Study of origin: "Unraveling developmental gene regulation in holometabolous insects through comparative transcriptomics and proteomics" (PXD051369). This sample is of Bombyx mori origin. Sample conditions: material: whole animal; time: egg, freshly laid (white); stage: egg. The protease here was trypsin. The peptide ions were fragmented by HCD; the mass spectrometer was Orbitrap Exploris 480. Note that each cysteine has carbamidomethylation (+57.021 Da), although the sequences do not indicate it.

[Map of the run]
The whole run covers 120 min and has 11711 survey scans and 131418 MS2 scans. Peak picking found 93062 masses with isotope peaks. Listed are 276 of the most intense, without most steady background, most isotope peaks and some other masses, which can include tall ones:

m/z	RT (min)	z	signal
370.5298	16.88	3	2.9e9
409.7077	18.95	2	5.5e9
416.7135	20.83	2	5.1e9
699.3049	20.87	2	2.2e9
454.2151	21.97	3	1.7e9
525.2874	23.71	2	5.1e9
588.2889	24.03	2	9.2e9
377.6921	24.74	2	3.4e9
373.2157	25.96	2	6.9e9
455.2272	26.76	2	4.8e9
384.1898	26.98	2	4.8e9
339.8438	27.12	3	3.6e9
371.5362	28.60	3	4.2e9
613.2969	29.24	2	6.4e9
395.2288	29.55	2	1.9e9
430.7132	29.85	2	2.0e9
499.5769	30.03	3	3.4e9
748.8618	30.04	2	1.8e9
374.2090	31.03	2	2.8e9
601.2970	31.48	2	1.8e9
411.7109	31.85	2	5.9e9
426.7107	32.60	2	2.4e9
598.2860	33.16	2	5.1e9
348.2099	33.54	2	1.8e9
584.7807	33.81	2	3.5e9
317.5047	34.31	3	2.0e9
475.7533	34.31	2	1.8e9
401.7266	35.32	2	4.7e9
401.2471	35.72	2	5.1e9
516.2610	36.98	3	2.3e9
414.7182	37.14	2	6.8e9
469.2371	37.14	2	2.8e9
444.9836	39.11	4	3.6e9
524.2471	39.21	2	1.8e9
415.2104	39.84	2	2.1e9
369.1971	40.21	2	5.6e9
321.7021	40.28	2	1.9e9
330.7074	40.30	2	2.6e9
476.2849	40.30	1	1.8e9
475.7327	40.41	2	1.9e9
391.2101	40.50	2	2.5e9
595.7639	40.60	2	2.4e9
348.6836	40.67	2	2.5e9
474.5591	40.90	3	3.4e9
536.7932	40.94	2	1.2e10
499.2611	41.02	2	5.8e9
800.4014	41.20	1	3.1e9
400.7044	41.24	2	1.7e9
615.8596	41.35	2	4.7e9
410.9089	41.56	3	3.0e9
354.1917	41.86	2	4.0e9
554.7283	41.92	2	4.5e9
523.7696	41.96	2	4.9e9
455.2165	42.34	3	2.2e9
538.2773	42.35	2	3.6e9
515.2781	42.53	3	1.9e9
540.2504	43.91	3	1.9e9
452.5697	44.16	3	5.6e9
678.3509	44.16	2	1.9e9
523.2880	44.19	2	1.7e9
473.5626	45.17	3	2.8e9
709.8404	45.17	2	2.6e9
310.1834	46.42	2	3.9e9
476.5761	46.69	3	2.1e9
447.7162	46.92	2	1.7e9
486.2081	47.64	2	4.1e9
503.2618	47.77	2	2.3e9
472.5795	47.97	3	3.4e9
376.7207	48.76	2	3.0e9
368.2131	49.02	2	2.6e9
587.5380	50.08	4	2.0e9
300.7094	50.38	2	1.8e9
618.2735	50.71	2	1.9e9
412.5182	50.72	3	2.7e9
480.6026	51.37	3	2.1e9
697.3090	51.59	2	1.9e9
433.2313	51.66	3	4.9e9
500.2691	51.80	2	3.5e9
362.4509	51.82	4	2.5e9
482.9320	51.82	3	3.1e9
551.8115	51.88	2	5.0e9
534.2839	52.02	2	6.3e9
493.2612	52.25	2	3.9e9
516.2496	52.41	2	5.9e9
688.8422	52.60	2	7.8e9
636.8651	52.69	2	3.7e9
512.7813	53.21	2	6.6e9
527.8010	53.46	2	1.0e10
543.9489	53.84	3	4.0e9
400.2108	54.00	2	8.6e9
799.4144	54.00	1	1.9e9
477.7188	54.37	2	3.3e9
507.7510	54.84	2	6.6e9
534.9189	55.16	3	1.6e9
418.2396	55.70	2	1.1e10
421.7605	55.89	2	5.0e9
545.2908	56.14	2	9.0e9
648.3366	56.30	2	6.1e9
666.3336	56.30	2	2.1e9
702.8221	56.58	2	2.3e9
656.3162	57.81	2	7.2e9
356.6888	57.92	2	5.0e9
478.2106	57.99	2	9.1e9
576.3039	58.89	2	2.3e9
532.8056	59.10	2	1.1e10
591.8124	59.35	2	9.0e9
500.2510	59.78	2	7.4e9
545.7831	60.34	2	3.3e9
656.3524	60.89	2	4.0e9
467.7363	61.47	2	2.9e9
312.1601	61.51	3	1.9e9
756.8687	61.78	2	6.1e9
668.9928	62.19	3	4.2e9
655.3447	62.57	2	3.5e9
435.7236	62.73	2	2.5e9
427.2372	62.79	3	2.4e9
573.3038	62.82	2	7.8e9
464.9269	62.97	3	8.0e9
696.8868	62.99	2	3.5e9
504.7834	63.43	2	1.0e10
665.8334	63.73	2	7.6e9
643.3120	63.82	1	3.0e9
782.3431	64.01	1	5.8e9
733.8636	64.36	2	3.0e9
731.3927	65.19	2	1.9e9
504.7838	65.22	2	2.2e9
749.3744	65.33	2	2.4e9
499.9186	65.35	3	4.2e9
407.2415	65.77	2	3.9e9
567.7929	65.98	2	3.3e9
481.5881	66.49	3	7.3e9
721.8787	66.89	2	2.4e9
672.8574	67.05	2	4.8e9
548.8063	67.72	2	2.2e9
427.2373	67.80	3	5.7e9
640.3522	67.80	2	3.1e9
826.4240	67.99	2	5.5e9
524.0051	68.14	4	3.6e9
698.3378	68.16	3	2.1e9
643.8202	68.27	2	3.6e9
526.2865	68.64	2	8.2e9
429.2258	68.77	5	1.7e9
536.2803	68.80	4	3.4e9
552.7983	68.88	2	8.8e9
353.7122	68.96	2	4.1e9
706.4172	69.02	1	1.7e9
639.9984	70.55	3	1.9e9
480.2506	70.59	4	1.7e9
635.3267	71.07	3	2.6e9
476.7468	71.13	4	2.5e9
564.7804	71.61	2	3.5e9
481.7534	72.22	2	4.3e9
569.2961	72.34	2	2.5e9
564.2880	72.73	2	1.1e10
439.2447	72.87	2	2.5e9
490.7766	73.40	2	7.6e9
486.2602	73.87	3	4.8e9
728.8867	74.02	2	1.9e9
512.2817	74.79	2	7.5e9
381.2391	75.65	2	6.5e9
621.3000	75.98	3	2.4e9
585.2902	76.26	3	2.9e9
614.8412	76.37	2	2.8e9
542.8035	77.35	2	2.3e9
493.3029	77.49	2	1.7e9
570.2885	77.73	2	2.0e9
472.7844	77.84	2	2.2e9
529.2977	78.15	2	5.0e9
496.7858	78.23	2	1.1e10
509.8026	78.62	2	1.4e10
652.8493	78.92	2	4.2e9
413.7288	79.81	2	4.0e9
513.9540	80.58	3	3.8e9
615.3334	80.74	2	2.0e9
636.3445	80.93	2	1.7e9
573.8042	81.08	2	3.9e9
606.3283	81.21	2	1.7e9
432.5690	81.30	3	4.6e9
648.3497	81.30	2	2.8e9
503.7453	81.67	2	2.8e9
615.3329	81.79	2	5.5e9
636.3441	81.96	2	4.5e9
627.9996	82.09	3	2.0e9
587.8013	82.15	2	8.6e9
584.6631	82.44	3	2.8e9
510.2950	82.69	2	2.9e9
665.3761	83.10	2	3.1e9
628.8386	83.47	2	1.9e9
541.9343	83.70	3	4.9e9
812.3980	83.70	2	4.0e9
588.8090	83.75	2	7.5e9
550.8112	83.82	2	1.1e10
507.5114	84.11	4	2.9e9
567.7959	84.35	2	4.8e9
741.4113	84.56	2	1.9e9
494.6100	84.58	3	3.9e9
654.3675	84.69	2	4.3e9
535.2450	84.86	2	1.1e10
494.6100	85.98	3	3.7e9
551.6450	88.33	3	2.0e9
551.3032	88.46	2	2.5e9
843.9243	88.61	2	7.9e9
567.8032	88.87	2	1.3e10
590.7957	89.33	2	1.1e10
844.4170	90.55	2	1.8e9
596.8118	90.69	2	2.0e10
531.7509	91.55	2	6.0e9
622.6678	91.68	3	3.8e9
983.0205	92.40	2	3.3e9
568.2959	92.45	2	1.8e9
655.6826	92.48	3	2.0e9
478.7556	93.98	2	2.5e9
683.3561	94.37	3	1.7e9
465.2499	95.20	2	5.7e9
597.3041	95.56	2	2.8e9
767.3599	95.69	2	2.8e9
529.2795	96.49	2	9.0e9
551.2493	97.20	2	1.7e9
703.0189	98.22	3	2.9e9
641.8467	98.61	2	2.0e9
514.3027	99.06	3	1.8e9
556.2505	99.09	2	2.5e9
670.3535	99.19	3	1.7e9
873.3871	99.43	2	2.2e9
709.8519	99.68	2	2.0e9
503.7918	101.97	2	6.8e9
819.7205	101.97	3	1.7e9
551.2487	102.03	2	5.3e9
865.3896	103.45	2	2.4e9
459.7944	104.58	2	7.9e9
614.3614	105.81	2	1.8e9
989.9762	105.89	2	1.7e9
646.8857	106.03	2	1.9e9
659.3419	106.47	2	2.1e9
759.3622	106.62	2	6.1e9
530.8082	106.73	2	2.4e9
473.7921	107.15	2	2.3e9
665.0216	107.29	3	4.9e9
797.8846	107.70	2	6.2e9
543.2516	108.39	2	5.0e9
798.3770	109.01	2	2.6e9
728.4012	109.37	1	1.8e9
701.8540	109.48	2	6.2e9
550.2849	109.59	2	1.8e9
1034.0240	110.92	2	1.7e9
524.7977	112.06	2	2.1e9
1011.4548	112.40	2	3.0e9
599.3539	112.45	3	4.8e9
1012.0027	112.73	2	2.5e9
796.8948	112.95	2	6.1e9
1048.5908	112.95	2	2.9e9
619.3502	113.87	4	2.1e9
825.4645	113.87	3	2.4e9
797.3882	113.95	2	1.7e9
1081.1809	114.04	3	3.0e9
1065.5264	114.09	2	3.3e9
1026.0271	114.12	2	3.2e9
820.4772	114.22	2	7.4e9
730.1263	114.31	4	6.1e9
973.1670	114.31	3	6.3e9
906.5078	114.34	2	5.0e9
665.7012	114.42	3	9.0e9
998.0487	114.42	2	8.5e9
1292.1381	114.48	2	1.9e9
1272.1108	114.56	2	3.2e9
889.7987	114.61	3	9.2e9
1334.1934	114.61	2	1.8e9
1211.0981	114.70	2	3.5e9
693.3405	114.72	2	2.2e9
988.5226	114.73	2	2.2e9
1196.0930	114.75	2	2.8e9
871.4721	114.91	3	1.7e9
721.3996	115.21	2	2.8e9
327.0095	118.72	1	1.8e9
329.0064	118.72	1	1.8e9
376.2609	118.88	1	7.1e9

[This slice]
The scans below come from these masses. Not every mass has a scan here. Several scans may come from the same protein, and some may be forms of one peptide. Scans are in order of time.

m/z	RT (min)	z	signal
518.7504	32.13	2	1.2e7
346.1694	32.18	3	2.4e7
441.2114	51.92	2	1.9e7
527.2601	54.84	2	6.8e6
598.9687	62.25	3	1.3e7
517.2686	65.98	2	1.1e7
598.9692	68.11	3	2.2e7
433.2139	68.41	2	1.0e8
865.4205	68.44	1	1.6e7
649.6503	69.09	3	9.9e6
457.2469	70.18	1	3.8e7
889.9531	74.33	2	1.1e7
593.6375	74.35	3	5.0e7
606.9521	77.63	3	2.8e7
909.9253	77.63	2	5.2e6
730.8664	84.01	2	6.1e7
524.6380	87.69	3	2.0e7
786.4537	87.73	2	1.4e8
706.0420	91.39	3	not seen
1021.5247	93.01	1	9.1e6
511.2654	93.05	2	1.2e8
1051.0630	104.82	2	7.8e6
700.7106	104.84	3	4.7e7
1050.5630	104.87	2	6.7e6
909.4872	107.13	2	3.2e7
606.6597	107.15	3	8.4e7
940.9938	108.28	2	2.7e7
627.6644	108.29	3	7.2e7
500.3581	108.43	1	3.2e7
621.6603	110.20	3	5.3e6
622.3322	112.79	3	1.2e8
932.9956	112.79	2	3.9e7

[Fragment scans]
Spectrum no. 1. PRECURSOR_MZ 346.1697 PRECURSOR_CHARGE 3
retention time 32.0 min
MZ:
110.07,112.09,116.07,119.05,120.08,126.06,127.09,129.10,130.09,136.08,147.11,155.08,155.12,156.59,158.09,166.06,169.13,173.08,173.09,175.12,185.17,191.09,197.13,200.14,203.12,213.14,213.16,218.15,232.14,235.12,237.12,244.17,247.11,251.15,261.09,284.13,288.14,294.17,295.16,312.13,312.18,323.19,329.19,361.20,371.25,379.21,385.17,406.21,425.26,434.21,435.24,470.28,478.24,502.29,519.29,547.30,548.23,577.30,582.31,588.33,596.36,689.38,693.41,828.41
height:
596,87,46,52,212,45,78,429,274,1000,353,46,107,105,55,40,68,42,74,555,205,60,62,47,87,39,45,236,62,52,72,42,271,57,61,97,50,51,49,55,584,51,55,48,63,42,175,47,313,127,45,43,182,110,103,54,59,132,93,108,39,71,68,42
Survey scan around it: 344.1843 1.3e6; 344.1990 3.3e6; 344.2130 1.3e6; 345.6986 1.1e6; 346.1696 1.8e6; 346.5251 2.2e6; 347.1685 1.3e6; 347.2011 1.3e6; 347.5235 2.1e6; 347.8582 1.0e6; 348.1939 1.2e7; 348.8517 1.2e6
Peptide: M(ox)AETYLHR
Probability: 99%
From: RNA helicase (A0A8R2LZM7)
Peak labels: 110.07 immonium H, 112.09 immonium R-NH3, 136.08 immonium Y, 155.08 b2-CH4SO, 156.59 y2++, 158.09 y1-NH3, 175.12 y1, 191.09 a2, 213.14 y3++, 251.15 int. LH, 284.13 b3-CH4SO, 294.17 y2-H2O, 295.16 y2-NH3, 312.18 y2, 385.17 b4-CH4SO, 425.26 y3, 588.33 y4, 689.38 y5

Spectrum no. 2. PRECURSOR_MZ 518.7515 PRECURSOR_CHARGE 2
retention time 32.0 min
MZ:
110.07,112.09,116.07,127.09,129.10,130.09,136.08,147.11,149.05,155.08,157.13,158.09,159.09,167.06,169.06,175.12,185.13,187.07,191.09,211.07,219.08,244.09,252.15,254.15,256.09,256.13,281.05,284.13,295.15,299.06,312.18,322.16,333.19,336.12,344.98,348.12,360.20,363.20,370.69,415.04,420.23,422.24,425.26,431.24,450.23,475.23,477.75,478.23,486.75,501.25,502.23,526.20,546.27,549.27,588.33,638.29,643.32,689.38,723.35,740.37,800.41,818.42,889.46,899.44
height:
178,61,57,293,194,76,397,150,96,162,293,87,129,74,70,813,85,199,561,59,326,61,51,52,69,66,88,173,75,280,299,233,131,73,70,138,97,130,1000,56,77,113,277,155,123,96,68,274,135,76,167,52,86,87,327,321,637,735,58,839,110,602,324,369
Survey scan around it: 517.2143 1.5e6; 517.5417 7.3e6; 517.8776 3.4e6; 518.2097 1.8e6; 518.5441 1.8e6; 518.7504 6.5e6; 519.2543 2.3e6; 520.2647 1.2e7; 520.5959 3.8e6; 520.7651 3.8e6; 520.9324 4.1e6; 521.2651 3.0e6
The same neutral mass as scan 1, at another charge and at about the same time. Shared peaks include that scan's y1, y2, y3, y4 and y5.
Peptide: M(ox)AETYLHR
Probability: 99%
From: RNA helicase (A0A8R2LZM7)
Peak labels: 110.07 immonium H, 112.09 immonium R-NH3, 136.08 immonium Y, 155.08 b2-CH4SO, 158.09 y1-NH3, 175.12 y1, 191.09 a2, 219.08 b2, 284.13 b3-CH4SO, 295.15 y2-NH3, 312.18 y2, 348.12 b3, 425.26 y3, 486.75 precursor-CH4SO++, 588.33 y4, 689.38 y5, 800.41 y6-H2O, 818.42 y6, 889.46 y7

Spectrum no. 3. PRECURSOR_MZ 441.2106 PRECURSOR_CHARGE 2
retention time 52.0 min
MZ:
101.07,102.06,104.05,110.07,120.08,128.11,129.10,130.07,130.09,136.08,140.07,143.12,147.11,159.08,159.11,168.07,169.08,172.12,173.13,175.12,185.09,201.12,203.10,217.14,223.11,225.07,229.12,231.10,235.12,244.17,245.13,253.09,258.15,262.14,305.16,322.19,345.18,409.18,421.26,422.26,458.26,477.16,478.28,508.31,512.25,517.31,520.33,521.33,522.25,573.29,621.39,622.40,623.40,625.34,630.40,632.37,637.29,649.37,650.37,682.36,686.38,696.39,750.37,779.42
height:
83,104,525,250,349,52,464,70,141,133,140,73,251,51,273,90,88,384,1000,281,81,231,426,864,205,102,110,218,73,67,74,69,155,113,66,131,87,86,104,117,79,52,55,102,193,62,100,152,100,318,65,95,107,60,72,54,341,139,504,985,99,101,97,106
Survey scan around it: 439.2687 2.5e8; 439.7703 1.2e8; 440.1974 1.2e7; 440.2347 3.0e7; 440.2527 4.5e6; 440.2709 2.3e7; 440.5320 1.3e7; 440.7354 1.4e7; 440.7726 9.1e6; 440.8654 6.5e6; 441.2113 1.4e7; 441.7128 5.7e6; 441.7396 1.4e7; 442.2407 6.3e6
Peptide: MIDLM(ox)DK
Probability: 99%
From: RNA helicase (A0A8R2LZM7)
Peak labels: 104.05 immonium M, 129.10 y1-H2O, 130.09 y1-NH3, 147.11 y1, 217.14 a2, 245.13 b2, 262.14 y2, 345.18 y3-CH4SO, 409.18 y3, 573.29 y5-CH4SO, 637.29 y5, 686.38 y6-CH4SO, 750.37 y6
Probably co-isolated: SIGLSYSR (2+, m/z 441.74): 175.12 y1, 201.12 b2, 258.15 b3, 458.26 b5, 512.25 y4, 625.34 y5, 682.36 y6

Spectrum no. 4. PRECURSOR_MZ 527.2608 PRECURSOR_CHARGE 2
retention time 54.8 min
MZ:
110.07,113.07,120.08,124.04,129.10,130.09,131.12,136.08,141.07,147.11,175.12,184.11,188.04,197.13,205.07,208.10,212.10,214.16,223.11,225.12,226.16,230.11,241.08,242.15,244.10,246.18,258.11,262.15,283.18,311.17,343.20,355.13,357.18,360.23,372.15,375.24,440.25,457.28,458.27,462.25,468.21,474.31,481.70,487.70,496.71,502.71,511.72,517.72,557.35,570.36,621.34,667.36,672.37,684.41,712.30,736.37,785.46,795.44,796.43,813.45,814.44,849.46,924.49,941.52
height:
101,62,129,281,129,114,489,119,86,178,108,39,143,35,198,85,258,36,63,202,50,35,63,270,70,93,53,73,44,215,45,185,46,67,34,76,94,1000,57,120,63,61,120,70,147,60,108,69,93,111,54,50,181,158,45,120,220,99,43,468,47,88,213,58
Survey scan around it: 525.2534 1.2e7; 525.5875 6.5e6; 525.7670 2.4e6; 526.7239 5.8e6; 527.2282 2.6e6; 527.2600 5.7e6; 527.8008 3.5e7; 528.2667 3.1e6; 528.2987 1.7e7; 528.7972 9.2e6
Peptide: GM(ox)LDM(ox)VISR
Probability: 99%
From: RNA helicase (A0A8R2LZM7)
Peak labels: 141.07 b2-CH4SO, 175.12 y1, 205.07 b2, 262.15 y2, 311.17 y5++, 375.24 y3, 457.28 y4-NH3, 474.31 y4, 557.35 y5-CH4SO, 621.34 y5, 672.37 y6-CH4SO, 736.37 y6, 785.46 y7-CH4SO, 849.46 y7
Probably co-isolated: LQENLPNVK (2+, m/z 527.80): 147.11 y1, 242.15 b2, 246.18 y2, 360.23 y3, 570.36 y5, 684.41 y6, 813.45 y7, 941.52 y8

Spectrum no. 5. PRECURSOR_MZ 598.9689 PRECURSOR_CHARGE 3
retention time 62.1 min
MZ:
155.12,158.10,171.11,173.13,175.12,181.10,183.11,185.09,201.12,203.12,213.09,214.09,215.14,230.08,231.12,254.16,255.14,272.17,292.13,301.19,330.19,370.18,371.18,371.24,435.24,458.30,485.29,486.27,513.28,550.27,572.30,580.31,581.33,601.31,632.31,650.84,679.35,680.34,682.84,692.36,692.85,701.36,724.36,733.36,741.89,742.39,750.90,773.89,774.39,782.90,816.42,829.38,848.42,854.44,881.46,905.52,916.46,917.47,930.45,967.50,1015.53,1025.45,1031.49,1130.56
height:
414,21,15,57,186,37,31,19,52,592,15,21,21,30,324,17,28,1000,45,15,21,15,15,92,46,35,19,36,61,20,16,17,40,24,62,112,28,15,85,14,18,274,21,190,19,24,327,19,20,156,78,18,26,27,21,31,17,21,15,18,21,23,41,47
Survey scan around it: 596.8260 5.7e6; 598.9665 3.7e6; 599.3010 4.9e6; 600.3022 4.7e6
Peptide: VMVTTGGTNLRDDIM(ox)R
Probability: 99%
From: RNA helicase (A0A8R2LZM7)
Peak labels: 175.12 y1, 203.12 a2, 231.12 b2, 330.19 b3, 371.24 y3-CH4SO, 435.24 y3, 485.29 int. TNLR, 486.27 y4-CH4SO, 550.27 y4, 632.31 y11++, 650.84 y12-CH4SO++, 682.84 y12++, 701.36 y13-CH4SO++, 724.36 y13-H2O++, 733.36 y13++, 750.90 y14-CH4SO++, 773.89 y14-H2O++, 774.39 y14-H2O++ iso1, 782.90 y14++, 816.42 y15-CH4SO++, 848.42 y15++, 917.47 y7-NH3

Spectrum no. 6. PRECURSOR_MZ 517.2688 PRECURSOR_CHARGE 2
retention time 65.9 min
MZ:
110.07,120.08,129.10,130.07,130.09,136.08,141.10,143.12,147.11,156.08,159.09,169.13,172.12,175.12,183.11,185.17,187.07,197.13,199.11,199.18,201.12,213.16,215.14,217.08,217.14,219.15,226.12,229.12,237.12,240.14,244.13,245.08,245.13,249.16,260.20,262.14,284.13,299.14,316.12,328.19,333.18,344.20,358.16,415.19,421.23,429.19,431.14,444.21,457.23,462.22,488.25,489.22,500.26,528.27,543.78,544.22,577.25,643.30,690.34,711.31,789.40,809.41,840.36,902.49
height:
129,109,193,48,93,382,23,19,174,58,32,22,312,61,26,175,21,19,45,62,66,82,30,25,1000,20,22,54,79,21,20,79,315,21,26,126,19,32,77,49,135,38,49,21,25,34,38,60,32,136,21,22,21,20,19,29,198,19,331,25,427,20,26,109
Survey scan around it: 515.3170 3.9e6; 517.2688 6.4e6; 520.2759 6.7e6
Peptide: MLVLDEADK
Probability: 99%
From: RNA helicase (A0A8R2LZM7)
Peak labels: 129.10 y1-H2O, 130.09 y1-NH3, 147.11 y1, 185.17 int. LV-CO, 187.07 int. AD, 201.12 int. LD-CO, 213.16 int. LV, 217.14 a2, 229.12 int. LD, 244.13 y2-H2O, 245.13 b2, 262.14 y2, 316.12 int. DEA, 328.19 int. VLD, 333.18 y3, 344.20 b3, 358.16 int. LDE, 431.14 int. DEAD, 444.21 y4-H2O, 457.23 int. VLDE, 462.22 y4, 577.25 y5, 690.34 y6, 789.40 y7, 902.49 y8

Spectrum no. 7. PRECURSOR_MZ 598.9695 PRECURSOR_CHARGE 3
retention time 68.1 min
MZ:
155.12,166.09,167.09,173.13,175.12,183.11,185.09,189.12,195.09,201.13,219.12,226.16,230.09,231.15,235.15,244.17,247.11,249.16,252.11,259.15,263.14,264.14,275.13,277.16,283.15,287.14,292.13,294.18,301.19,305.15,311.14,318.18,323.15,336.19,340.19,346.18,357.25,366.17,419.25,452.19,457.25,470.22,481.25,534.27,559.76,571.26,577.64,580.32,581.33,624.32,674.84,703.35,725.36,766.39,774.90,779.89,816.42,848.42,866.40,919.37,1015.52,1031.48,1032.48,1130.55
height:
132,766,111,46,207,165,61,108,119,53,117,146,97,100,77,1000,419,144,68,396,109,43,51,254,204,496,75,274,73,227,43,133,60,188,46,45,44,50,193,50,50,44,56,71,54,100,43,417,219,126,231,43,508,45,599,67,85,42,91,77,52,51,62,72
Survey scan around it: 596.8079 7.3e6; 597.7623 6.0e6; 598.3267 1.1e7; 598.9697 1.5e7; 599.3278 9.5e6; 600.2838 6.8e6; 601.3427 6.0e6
Peptide: VM(ox)VTTGGTNLRDDIMR
Probability: 99%
From: RNA helicase (A0A8R2LZM7)
Peak labels: 175.12 y1, 183.11 b2-CH4SO, 219.12 a2, 247.11 b2, 318.18 a3, 346.18 b3, 419.25 y3, 534.27 y4, 577.64 precursor-CH4SO+++, 624.32 y11++, 674.84 y12++, 725.36 y13++, 766.39 y14-NH3++, 774.90 y14++, 816.42 y15-CH4SO++, 848.42 y15++, 1015.52 y8-NH3

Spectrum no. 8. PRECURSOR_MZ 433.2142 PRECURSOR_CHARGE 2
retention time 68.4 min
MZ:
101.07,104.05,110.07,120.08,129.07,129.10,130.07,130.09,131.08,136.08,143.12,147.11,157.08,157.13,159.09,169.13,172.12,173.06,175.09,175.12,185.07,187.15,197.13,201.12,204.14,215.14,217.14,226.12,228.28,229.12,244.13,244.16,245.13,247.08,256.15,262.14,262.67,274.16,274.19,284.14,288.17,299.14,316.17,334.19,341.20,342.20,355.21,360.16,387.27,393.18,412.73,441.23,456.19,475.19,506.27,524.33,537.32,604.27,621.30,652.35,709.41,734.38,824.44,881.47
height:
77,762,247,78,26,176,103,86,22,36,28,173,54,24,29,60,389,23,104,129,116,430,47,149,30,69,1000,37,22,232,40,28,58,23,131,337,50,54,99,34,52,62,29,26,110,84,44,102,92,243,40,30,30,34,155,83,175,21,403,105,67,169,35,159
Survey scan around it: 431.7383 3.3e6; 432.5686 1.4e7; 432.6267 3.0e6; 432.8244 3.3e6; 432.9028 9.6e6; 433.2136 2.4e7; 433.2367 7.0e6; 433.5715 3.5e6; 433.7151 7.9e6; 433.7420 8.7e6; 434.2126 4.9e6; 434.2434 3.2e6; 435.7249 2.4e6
Against scan 3, the neutral mass is about 15.99 Da lighter. Recurring here: that scan's b2, y1 and y2. Moved by the same mass: that scan's y3 to 393.18, y5 to 621.30, y6 to 734.38.
Peptide: MIDLMDK
Probability: 99%
From: RNA helicase (A0A8R2LZM7)
Peak labels: 104.05 immonium M, 129.10 y1-H2O, 130.09 y1-NH3, 147.11 y1, 201.12 int. ID-CO, 217.14 a2, 229.12 int. ID, 244.13 y2-H2O, 245.13 b2, 247.08 int. MD, 262.14 y2, 342.20 int. IDL, 360.16 b3, 393.18 y3, 475.19 int. DLMD, 506.27 y4, 604.27 y5-NH3, 621.30 y5, 734.38 y6

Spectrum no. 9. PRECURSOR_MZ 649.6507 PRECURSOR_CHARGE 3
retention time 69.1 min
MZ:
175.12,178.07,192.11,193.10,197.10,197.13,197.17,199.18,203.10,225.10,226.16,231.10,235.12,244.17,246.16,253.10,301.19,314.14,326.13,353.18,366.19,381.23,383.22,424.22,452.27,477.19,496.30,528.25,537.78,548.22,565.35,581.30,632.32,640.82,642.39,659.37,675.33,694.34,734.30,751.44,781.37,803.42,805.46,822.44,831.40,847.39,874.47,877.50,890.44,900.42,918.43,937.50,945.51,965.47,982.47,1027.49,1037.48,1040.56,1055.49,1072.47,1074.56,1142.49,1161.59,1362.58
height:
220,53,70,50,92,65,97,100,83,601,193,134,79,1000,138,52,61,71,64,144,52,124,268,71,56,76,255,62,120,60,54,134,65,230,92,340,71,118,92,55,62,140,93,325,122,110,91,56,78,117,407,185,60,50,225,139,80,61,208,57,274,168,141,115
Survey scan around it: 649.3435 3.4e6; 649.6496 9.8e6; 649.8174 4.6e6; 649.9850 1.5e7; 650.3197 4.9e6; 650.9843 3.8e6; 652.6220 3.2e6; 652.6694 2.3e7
Peptide: KITELGYCCYYIHAR
Probability: 99%
From: RNA helicase (A0A8R2LZM7)
Peak labels: 175.12 y1, 192.11 y3++, 246.16 y2, 366.19 y3-NH3, 383.22 y3, 496.30 y4, 642.39 b6, 659.37 y5, 805.46 b7, 982.47 y7, 1142.49 y8, 1362.58 y10

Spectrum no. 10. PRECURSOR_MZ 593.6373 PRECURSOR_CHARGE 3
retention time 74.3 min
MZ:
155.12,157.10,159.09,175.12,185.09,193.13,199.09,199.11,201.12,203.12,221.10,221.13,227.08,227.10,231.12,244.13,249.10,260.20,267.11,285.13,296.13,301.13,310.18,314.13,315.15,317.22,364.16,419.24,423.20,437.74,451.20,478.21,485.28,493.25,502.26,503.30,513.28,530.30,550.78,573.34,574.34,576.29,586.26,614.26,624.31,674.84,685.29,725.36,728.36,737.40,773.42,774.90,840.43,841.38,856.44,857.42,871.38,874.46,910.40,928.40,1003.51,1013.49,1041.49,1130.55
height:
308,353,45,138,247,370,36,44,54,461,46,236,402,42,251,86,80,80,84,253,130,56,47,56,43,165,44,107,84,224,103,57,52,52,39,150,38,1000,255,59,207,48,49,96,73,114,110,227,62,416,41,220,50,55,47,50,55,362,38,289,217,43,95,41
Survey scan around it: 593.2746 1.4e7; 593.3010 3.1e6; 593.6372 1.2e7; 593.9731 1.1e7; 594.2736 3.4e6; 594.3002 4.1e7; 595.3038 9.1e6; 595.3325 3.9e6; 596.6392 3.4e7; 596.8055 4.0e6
Relative to scan 5, this peptide measures about 15.99 Da lighter. The peaks in common include that scan's b2 and y1. Moved by the same mass, divided by the ion's charge: scan 5's y3 to 419.24, y11++ to 624.31, y12++ to 674.84, y13++ to 725.36, y14++ to 774.90.
Peptide: VMVTTGGTNLRDDIMR
Probability: 90%
From: RNA helicase (A0A8R2LZM7)
Peak labels: 175.12 y1, 203.12 a2, 231.12 b2, 419.24 y3, 624.31 y11++, 674.84 y12++, 725.36 y13++, 728.36 b14-H2O++, 774.90 y14++, 840.43 y15++

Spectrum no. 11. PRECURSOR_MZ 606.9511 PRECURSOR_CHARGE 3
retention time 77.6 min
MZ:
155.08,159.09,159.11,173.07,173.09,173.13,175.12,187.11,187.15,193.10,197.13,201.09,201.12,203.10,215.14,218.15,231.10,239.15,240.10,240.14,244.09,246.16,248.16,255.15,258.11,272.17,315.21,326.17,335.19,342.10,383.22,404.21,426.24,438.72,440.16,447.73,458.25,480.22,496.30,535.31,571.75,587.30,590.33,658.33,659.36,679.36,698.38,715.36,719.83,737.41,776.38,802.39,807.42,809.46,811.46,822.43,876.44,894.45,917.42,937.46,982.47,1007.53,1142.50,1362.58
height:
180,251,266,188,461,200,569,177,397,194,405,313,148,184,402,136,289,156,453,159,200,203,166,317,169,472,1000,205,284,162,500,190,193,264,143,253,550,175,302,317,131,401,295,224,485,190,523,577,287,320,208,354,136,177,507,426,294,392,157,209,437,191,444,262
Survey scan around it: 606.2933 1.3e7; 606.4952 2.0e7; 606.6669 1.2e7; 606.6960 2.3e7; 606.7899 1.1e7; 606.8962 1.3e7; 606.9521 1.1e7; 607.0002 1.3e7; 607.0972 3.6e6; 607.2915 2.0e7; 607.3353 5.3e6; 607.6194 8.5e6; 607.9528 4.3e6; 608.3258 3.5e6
Compared with scan 9, the neutral mass is about 128.10 Da lighter. The peaks in common include that scan's y1, y2, y3, y4, y5, y7, y8 and y10.
Peptide: ITELGYCCYYIHAR
Probability: 99%
From: RNA helicase (A0A8R2LZM7)
Peak labels: 175.12 y1, 187.15 a2, 197.13 b2-H2O, 215.14 b2, 246.16 y2, 326.17 b3-H2O, 383.22 y3, 496.30 y4, 571.75 y8++, 659.36 y5, 822.43 y6, 982.47 y7, 1142.50 y8, 1362.58 y10

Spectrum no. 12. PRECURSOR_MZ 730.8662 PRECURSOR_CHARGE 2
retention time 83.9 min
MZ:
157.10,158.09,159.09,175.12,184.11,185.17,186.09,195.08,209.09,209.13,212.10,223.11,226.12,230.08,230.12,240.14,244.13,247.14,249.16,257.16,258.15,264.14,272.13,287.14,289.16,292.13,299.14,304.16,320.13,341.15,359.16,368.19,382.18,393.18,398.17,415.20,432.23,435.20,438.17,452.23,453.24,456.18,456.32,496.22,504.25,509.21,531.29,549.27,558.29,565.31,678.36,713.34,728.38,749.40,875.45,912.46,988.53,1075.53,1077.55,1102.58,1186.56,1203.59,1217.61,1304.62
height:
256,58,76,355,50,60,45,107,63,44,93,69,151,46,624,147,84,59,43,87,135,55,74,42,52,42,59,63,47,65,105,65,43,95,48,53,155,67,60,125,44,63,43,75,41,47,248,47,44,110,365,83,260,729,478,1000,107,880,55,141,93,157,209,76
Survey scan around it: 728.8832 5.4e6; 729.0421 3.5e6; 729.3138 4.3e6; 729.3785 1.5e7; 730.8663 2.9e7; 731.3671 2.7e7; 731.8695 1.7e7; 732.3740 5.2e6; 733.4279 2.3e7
Peptide: GVTQYYAFVQER
Probability: 99%
From: RNA helicase (A0A8R2LZM7)
Peak labels: 157.10 b2, 158.09 y1-NH3, 175.12 y1, 212.10 int. TQ-H2O, 230.12 int. TQ, 240.14 b3-H2O, 247.14 int. FV, 258.15 b3, 264.14 int. QY-CO, 287.14 y2-NH3, 292.13 int. QY, 304.16 y2, 368.19 b4-H2O, 382.18 int. YAF, 393.18 int. TQY, 398.17 int. YYA, 415.20 y3-NH3, 432.23 y3, 504.25 int. FVQE, 531.29 y4, 549.27 b5, 678.36 y5, 749.40 y6, 912.46 y7, 1075.53 y8, 1186.56 y9-NH3, 1203.59 y9

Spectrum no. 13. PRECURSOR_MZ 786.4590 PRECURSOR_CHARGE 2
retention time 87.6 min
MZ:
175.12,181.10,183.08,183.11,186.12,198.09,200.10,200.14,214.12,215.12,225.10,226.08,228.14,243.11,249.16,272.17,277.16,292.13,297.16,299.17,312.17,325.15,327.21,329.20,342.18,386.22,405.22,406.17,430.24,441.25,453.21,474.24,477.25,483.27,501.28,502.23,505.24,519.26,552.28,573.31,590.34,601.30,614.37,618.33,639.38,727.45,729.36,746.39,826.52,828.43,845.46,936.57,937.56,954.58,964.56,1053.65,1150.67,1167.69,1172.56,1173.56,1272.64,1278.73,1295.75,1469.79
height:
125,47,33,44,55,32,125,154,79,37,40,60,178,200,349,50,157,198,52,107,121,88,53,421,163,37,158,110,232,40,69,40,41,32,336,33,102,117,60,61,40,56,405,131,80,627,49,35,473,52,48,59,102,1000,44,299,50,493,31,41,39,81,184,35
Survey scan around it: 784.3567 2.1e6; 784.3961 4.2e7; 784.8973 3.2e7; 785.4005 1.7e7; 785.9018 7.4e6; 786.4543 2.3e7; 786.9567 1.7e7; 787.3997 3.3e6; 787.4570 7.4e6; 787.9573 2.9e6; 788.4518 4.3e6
Peptide: IYQNVQVIIATPGR
Probability: 90%
From: RNA helicase (A0A8R2LZM7)
Peak labels: 175.12 y1, 186.12 int. NV-CO, 200.14 int. VQ-CO, 214.12 int. NV, 215.12 y2-NH3, 228.14 int. VQ, 243.11 int. QN, 249.16 a2, 277.16 b2, 292.13 int. YQ, 312.17 y3-NH3, 327.21 int. VQV, 329.20 y3, 342.18 int. QNV, 405.22 b3, 430.24 y4, 441.25 int. NVQV, 483.27 y5-H2O, 501.28 y5, 502.23 b4-NH3, 505.24 int. YQNV, 519.26 b4, 590.34 a5, 601.30 b5-NH3, 614.37 y6, 618.33 b5, 639.38 y12-H2O++, 727.45 y7, 729.36 b6-NH3, 746.39 b6, 826.52 y8, 828.43 b7-NH3, 845.46 b7, 936.57 y9-H2O, 937.56 y9-NH3, 954.58 y9, 1053.65 y10, 1150.67 y11-NH3, 1167.69 y11, 1278.73 y12-NH3, 1295.75 y12

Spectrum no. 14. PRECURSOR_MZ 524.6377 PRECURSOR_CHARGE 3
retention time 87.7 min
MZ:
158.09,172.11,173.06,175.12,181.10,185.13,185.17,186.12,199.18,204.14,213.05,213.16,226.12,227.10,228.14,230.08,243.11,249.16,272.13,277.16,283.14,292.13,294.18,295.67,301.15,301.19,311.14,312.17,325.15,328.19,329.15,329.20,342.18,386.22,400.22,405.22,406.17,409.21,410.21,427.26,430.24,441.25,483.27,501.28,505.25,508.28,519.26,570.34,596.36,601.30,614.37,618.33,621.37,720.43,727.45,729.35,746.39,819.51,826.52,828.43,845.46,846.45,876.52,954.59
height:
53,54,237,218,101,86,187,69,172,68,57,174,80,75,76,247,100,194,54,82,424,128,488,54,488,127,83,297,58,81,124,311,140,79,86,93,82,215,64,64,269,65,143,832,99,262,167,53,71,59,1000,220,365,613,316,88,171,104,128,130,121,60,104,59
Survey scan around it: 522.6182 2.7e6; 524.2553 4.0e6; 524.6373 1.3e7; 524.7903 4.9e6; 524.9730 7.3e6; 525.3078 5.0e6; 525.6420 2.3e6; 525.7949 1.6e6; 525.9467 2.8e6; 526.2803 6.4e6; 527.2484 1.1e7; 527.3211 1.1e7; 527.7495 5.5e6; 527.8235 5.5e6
Same neutral mass as scan 13, in a different charge state and at about the same time. Recurring here: scan 13's y1, y3, y4, y5, y6, y7, y8 and y9.
Peptide: IYQNVQVIIATPGR
Probability: 99%
From: RNA helicase (A0A8R2LZM7)
Peak labels: 158.09 y1-NH3, 175.12 y1, 185.13 int. IA, 185.17 int. VI-CO, 213.16 int. VI, 228.14 int. VQ, 243.11 int. QN, 249.16 a2, 277.16 b2, 292.13 int. YQ, 312.17 y3-NH3, 329.20 y3, 342.18 int. QNV, 405.22 b3, 430.24 y4, 441.25 int. NVQV, 483.27 y5-H2O, 501.28 y5, 505.25 int. YQNV, 519.26 b4, 596.36 y6-H2O, 601.30 b5-NH3, 614.37 y6, 618.33 b5, 727.45 y7, 746.39 b6, 826.52 y8, 828.43 b7-NH3, 845.46 b7, 954.59 y9

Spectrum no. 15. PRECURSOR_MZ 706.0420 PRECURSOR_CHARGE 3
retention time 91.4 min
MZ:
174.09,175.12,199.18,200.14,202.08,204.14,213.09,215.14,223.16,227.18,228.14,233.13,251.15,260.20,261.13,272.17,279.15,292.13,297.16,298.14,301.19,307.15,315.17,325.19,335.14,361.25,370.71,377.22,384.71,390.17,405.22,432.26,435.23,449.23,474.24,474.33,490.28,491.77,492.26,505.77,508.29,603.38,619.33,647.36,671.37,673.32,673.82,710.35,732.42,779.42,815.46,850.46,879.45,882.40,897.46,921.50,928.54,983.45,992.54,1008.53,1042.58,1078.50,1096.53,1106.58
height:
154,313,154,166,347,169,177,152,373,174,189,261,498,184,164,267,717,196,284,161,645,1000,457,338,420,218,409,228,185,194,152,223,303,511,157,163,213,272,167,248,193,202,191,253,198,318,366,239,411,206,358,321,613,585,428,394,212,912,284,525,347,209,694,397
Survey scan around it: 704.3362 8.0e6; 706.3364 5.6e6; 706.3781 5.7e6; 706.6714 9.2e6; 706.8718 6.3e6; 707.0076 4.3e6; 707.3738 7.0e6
Peptide: HLKEPYEINLM(ox)EELTLK
Probability: 99%
From: RNA helicase (A0A8R2LZM7)
Peak labels: 223.16 a2, 251.15 b2, 260.20 y2, 361.25 y3, 384.71 b6++, 390.17 int. EPY, 449.23 b7++, 474.33 y4, 490.28 b4-H2O, 505.77 b8++, 508.29 b4, 603.38 y5, 732.42 y6, 815.46 y7-CH4SO, 879.45 y7, 897.46 b7, 928.54 y8-CH4SO, 992.54 y8, 1042.58 y9-CH4SO, 1106.58 y9

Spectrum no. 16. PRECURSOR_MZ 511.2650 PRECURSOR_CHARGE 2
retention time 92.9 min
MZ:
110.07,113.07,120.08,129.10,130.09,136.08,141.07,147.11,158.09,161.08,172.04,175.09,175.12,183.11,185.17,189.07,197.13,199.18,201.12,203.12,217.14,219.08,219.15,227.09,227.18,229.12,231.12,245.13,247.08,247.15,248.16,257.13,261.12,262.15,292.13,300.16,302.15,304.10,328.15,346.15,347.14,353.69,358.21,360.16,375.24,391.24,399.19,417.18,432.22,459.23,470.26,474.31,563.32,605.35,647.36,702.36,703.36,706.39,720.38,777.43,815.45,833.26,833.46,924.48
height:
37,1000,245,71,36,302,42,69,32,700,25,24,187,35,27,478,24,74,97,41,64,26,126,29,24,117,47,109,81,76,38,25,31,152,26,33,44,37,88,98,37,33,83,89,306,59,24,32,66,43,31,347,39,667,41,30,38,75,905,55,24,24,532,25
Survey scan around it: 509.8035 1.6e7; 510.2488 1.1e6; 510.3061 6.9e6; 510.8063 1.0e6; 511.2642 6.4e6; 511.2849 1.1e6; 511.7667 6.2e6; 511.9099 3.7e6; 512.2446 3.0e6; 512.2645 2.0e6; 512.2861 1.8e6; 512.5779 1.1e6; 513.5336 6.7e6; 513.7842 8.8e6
Compared with scan 4, the neutral mass is about 31.99 Da lighter. Shared peaks include that scan's y1, y2, y3 and y4.
Peptide: GMLDMVISR
Probability: 99%
From: RNA helicase (A0A8R2LZM7)
Peak labels: 158.09 y1-NH3, 161.08 a2, 175.12 y1, 183.11 int. IS-H2O, 189.07 b2, 201.12 int. IS, 203.12 int. MV-CO, 219.08 int. DM-CO, 229.12 int. LD, 231.12 int. MV, 245.13 y2-NH3, 247.08 int. DM, 262.15 y2, 302.15 b3, 346.15 int. DMV, 358.21 y3-NH3, 360.16 int. MLD, 375.24 y3, 417.18 b4, 459.23 int. LDMV, 474.31 y4, 605.35 y5, 702.36 y6-H2O, 703.36 y6-NH3, 720.38 y6, 815.45 y7-H2O, 833.46 y7

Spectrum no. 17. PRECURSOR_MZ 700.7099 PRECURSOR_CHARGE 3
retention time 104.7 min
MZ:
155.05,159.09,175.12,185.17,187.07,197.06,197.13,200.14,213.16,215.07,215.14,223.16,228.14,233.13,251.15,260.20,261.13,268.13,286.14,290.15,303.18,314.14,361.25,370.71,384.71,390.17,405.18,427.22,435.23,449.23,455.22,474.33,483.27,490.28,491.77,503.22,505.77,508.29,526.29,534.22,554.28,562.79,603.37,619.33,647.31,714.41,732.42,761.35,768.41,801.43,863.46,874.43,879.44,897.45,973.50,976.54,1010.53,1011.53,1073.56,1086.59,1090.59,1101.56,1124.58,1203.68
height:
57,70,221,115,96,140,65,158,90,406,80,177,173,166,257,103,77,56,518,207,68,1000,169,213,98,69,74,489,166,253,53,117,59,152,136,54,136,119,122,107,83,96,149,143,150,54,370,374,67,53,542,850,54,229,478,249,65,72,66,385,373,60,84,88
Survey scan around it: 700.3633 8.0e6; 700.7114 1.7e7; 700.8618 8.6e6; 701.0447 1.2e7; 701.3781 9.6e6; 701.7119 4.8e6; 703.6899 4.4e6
Compared with scan 15, the neutral mass is about 16.00 Da lighter. Shared peaks include scan 15's b7, b7++, b8++, y2, y3, y4, y5 and y6. Moved by the same mass: scan 15's y7 to 863.46, y8 to 976.54, y9 to 1090.59.
Peptide: HLKEPYEINLMEELTLK
Probability: 99%
From: RNA helicase (A0A8R2LZM7)
Peak labels: 197.13 int. LT-H2O, 200.14 int. IN-CO, 215.14 int. LT, 223.16 a2, 228.14 int. IN, 233.13 int. PY-CO, 251.15 b2, 260.20 y2, 261.13 int. PY, 303.18 b5++, 361.25 y3, 384.71 b6++, 390.17 int. EPY, 449.23 b7++, 474.33 y4, 490.28 b4-H2O, 503.22 int. LMEE, 505.77 b8++, 508.29 b4, 554.28 b9-NH3++, 562.79 b9++, 603.37 y5, 619.33 b10++, 714.41 y6-H2O, 732.42 y6, 768.41 b6, 863.46 y7, 879.44 b7-H2O, 897.45 b7, 976.54 y8, 1010.53 b8, 1073.56 y9-NH3, 1090.59 y9, 1124.58 b9, 1203.68 y10

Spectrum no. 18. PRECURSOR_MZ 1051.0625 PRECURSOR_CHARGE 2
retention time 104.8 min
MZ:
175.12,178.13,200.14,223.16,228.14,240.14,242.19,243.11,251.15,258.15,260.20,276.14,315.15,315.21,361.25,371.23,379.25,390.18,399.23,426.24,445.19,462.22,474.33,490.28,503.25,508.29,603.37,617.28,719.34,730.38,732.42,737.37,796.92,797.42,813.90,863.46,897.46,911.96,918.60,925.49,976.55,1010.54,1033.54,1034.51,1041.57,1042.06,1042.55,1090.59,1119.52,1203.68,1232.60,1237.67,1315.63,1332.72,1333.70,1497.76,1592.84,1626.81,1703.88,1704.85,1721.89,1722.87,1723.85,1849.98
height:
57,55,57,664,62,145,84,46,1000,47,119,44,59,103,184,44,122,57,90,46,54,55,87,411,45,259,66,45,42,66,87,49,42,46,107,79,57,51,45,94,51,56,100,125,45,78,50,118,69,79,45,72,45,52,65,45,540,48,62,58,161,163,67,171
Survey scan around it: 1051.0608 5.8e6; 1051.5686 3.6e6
Peptide: HLKEPYEINLMEELTLK via the M+1 peak
Probability: 99%
From: RNA helicase (A0A8R2LZM7)
Peak labels: 200.14 int. IN-CO, 223.16 a2, 228.14 int. IN, 240.14 int. KE-H2O, 242.19 y2-H2O, 251.15 b2, 258.15 int. KE, 260.20 y2, 361.25 y3, 371.23 int. LKE, 379.25 b3, 474.33 y4, 490.28 b4-H2O, 503.25 int. PYEI, 508.29 b4, 603.37 y5, 732.42 y6, 796.92 y13++, 797.42 y13++ iso1, 813.90 b13++, 863.46 y7, 897.46 b7, 911.96 b15-H2O++, 925.49 y15++, 976.55 y8, 1010.54 b8, 1041.57 precursor-H2O++, 1042.06 precursor-NH3++, 1090.59 y9, 1203.68 y10, 1237.67 b10, 1332.72 y11, 1497.76 b12, 1592.84 y13, 1626.81 b13, 1703.88 y14-H2O, 1704.85 y14-NH3, 1721.89 y14, 1722.87 b14-NH3, 1849.98 y15

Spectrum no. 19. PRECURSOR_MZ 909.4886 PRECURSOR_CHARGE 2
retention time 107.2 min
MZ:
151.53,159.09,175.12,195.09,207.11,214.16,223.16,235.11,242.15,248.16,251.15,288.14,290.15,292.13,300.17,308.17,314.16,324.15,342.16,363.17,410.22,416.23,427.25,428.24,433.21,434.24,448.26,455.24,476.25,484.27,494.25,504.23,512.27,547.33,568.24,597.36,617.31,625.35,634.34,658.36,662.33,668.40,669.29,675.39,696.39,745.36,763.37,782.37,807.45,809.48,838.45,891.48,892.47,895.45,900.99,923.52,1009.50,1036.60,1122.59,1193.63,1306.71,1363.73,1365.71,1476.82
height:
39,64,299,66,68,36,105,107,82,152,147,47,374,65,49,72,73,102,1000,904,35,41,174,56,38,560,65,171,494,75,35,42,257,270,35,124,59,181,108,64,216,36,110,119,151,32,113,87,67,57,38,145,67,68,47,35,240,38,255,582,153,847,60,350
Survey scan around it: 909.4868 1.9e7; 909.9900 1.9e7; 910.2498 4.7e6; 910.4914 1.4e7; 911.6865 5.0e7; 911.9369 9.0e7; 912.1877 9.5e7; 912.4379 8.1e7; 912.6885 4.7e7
Peptide: FGHLGIAINLITYDDR
Probability: 99%
From: RNA helicase (A0A8R2LZM7)
Peak labels: 175.12 y1, 195.09 int. GH, 223.16 int. HL-CO, 242.15 int. GIA, 251.15 int. HL, 290.15 y2, 308.17 int. GHL, 314.16 a3, 324.15 b3-H2O, 342.16 b3, 427.25 a4, 455.24 b4, 484.27 a5, 494.25 b5-H2O, 512.27 b5, 568.24 y4, 597.36 a6, 625.35 b6, 668.40 a7, 669.29 y5, 696.39 b7, 782.37 y6, 807.45 y14++, 809.48 b8, 895.45 y7, 923.52 b9, 1009.50 y8, 1036.60 b10, 1122.59 y9, 1193.63 y10, 1306.71 y11, 1363.73 y12, 1476.82 y13

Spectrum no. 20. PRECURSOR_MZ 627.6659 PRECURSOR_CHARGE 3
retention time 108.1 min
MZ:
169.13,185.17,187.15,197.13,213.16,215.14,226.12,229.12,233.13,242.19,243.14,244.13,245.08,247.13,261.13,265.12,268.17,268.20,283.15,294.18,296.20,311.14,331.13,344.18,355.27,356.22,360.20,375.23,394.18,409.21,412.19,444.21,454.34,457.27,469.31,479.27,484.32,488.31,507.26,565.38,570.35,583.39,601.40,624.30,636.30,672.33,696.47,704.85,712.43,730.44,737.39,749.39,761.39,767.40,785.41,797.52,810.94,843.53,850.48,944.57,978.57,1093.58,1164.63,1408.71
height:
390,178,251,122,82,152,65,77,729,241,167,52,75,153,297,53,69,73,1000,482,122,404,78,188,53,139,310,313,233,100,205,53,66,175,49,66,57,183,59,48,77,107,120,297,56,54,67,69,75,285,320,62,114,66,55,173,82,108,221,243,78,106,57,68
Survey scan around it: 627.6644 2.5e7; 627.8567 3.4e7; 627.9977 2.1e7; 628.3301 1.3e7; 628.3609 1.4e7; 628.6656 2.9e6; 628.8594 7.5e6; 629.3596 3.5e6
Peptide: M(ox)LVLDEADKLLSQDFK
Probability: 99%
From: RNA helicase (A0A8R2LZM7)
Peak labels: 197.13 b2-CH4SO, 233.13 a2, 261.13 b2, 294.18 y2, 296.20 b3-CH4SO, 331.13 int. SQD, 355.27 int. KLL, 360.20 b3, 409.21 y3, 444.21 int. EADK, 507.26 b9-H2O++, 624.30 y5, 704.85 y12++, 737.39 y6, 761.39 y13++, 785.41 b14-H2O++, 810.94 y14++, 850.48 y7, 978.57 y8, 1093.58 y9, 1164.63 y10, 1408.71 y12

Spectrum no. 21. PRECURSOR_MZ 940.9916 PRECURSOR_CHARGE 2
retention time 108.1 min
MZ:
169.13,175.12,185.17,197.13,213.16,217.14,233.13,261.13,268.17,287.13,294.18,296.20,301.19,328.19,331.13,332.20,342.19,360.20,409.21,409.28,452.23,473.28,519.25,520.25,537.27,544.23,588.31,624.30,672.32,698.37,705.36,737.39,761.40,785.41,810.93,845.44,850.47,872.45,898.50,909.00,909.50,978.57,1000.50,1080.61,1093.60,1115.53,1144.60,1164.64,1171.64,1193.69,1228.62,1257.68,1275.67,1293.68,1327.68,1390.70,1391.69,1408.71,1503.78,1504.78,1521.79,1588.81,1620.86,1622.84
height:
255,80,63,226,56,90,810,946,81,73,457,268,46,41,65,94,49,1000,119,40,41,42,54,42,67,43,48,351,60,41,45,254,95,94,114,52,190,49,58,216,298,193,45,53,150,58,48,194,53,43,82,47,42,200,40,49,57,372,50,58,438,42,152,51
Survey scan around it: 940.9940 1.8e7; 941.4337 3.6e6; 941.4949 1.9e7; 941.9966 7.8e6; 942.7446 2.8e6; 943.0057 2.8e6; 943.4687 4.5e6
Same neutral mass as scan 20, in a different charge state and at about the same time. Recurring here: scan 20's y6, y7, y8, y9, y10, y12, y13++ and y14++.
Peptide: M(ox)LVLDEADKLLSQDFK
Probability: 99%
From: RNA helicase (A0A8R2LZM7)
Peak labels: 185.17 int. LV-CO, 197.13 b2-CH4SO, 213.16 int. LV, 233.13 a2, 261.13 b2, 294.18 y2, 296.20 b3-CH4SO, 328.19 int. VLD, 331.13 int. SQD, 332.20 a3, 342.19 b3-H2O, 360.20 b3, 409.21 y3, 409.28 b4-CH4SO, 473.28 b4, 519.25 y4-H2O, 520.25 y4-NH3, 537.27 y4, 588.31 b5, 624.30 y5, 737.39 y6, 761.40 y13++, 810.93 y14++, 850.47 y7, 909.00 precursor-CH4SO++, 909.50 precursor-CH4SO++ iso1, 978.57 y8, 1080.61 b10-CH4SO, 1093.60 y9, 1144.60 b10, 1164.64 y10, 1193.69 b11-CH4SO, 1257.68 b11, 1275.67 y11-H2O, 1293.68 y11, 1327.68 b12-NH3, 1390.70 y12-H2O, 1391.69 y12-NH3, 1408.71 y12, 1503.78 y13-H2O, 1504.78 y13-NH3, 1521.79 y13, 1620.86 y14

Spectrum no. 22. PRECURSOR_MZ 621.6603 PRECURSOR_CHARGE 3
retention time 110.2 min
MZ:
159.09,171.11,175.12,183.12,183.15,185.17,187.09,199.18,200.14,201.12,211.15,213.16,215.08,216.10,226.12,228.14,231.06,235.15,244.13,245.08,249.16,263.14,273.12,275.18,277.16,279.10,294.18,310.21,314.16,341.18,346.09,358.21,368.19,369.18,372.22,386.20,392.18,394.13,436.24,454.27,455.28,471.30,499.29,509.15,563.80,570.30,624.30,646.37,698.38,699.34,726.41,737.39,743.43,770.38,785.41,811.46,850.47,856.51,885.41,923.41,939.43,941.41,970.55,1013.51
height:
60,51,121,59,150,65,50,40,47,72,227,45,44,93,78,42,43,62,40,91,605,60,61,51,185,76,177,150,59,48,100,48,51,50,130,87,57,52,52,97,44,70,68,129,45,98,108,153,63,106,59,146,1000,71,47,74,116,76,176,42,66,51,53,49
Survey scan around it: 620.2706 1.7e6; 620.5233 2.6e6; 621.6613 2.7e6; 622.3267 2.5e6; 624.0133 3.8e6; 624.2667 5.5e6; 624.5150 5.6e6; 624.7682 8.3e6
Compared with scan 21, the neutral mass is about 18.01 Da lighter. Shared peaks include scan 21's y2, y5, y6 and y7. Shifted by that mass: that scan's b5 to 570.30.
Peptide: M(ox)LVLD(-h2o)EADKLLSQDFK
Probability: 55%
Other candidates: M(ox)LVLDEAD(-h2o)KLLSQDFK (15%); M(ox)LVLDE(-h2o)ADKLLSQDFK (10%)
From: RNA helicase (A0A8R2LZM7)
Peak labels, taking the likeliest candidate: 277.16 y2-NH3, 294.18 y2, 392.18 y3-NH3, 563.80 b10++, 570.30 b5, 624.30 y5, 699.34 b6, 737.39 y6, 770.38 b7, 785.41 b14++, 850.47 y7, 885.41 b8, 1013.51 b9

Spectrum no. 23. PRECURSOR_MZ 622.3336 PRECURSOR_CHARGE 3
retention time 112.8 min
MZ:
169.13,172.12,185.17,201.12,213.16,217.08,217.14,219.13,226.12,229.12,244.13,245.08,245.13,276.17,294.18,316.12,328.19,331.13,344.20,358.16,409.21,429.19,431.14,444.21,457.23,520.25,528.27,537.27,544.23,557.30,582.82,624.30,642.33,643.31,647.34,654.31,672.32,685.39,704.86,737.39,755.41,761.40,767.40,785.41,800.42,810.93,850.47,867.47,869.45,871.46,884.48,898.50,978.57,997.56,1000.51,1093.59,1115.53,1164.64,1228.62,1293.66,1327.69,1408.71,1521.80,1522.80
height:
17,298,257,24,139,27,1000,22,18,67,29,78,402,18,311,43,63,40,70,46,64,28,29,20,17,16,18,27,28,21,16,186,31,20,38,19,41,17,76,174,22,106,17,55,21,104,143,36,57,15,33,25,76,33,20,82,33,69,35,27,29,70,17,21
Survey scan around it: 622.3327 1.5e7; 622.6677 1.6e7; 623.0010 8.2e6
Against scan 21, the neutral mass is about 15.99 Da lighter. Shared peaks include scan 21's y7, y8, y9, y10, y12, y13, y13++ and y14++. Moved by the same mass: that scan's b2 to 245.13, b3 to 344.20.
Peptide: MLVLDEADKLLSQDFK
Probability: 99%
From: RNA helicase (A0A8R2LZM7)
Peak labels: 185.17 int. LV-CO, 201.12 int. LS, 213.16 int. LV, 217.14 a2, 229.12 int. LD, 244.13 int. DK, 245.13 b2, 276.17 y2-H2O, 294.18 y2, 316.12 int. DEA, 328.19 int. VLD, 331.13 int. SQD, 344.20 b3, 358.16 int. LDE, 409.21 y3, 431.14 int. DEAD, 444.21 int. EADK, 457.23 int. VLDE, 520.25 y4-NH3, 537.27 y4, 582.82 y10++, 624.30 y5, 647.34 y11++, 704.86 y12++, 737.39 y6, 761.40 y13++, 810.93 y14++, 850.47 y7, 867.47 y15++, 978.57 y8, 1093.59 y9, 1164.64 y10, 1408.71 y12, 1521.80 y13, 1522.80 y13 iso1

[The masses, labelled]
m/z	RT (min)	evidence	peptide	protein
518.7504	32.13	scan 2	M(ox)AETYLHR	RNA helicase (A0A8R2LZM7)
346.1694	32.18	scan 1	M(ox)AETYLHR	RNA helicase (A0A8R2LZM7)
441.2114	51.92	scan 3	MIDLM(ox)DK	RNA helicase (A0A8R2LZM7)
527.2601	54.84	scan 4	GM(ox)LDM(ox)VISR	RNA helicase (A0A8R2LZM7)
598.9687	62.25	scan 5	VMVTTGGTNLRDDIM(ox)R	RNA helicase (A0A8R2LZM7)
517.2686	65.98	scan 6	MLVLDEADK	RNA helicase (A0A8R2LZM7)
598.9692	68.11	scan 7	VM(ox)VTTGGTNLRDDIMR	RNA helicase (A0A8R2LZM7)
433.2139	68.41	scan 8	MIDLMDK	RNA helicase (A0A8R2LZM7)
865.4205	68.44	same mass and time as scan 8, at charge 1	MIDLMDK	RNA helicase (A0A8R2LZM7)
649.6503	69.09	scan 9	KITELGYCCYYIHAR	RNA helicase (A0A8R2LZM7)
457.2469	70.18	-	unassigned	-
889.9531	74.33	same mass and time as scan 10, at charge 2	VMVTTGGTNLRDDIMR	RNA helicase (A0A8R2LZM7)
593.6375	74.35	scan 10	VMVTTGGTNLRDDIMR	RNA helicase (A0A8R2LZM7)
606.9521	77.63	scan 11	ITELGYCCYYIHAR	RNA helicase (A0A8R2LZM7)
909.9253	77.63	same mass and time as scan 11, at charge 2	ITELGYCCYYIHAR	RNA helicase (A0A8R2LZM7)
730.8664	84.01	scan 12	GVTQYYAFVQER	RNA helicase (A0A8R2LZM7)
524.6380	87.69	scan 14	IYQNVQVIIATPGR	RNA helicase (A0A8R2LZM7)
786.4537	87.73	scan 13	IYQNVQVIIATPGR	RNA helicase (A0A8R2LZM7)
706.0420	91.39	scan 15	HLKEPYEINLM(ox)EELTLK	RNA helicase (A0A8R2LZM7)
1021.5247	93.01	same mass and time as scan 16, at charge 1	GMLDMVISR	RNA helicase (A0A8R2LZM7)
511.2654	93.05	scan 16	GMLDMVISR	RNA helicase (A0A8R2LZM7)
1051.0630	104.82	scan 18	HLKEPYEINLMEELTLK via the M+1 peak	RNA helicase (A0A8R2LZM7)
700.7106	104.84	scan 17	HLKEPYEINLMEELTLK	RNA helicase (A0A8R2LZM7)
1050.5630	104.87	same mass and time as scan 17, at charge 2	HLKEPYEINLMEELTLK	RNA helicase (A0A8R2LZM7)
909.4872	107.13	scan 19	FGHLGIAINLITYDDR	RNA helicase (A0A8R2LZM7)
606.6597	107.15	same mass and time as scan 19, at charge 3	FGHLGIAINLITYDDR	RNA helicase (A0A8R2LZM7)
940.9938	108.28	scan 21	M(ox)LVLDEADKLLSQDFK	RNA helicase (A0A8R2LZM7)
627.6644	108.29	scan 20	M(ox)LVLDEADKLLSQDFK	RNA helicase (A0A8R2LZM7)
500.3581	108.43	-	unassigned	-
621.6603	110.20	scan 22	M(ox)LVLD(-h2o)EADKLLSQDFK (site uncertain)	RNA helicase (A0A8R2LZM7)
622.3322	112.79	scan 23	MLVLDEADKLLSQDFK	RNA helicase (A0A8R2LZM7)
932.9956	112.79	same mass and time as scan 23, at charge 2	MLVLDEADKLLSQDFK	RNA helicase (A0A8R2LZM7)

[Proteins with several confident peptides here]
- Scans 1, 2, 3, 4, 5, 6, 7, 8, 9, 10, 11, 12, 13, 14, 15, 16, 17, 18, 19, 20, 21, 22 and 23: 12 peptides of RNA helicase (A0A8R2LZM7). These scans cover residues 156-192, 202-226, 251-279, 313-327, 374-381 and 388-403 of its 441 residues.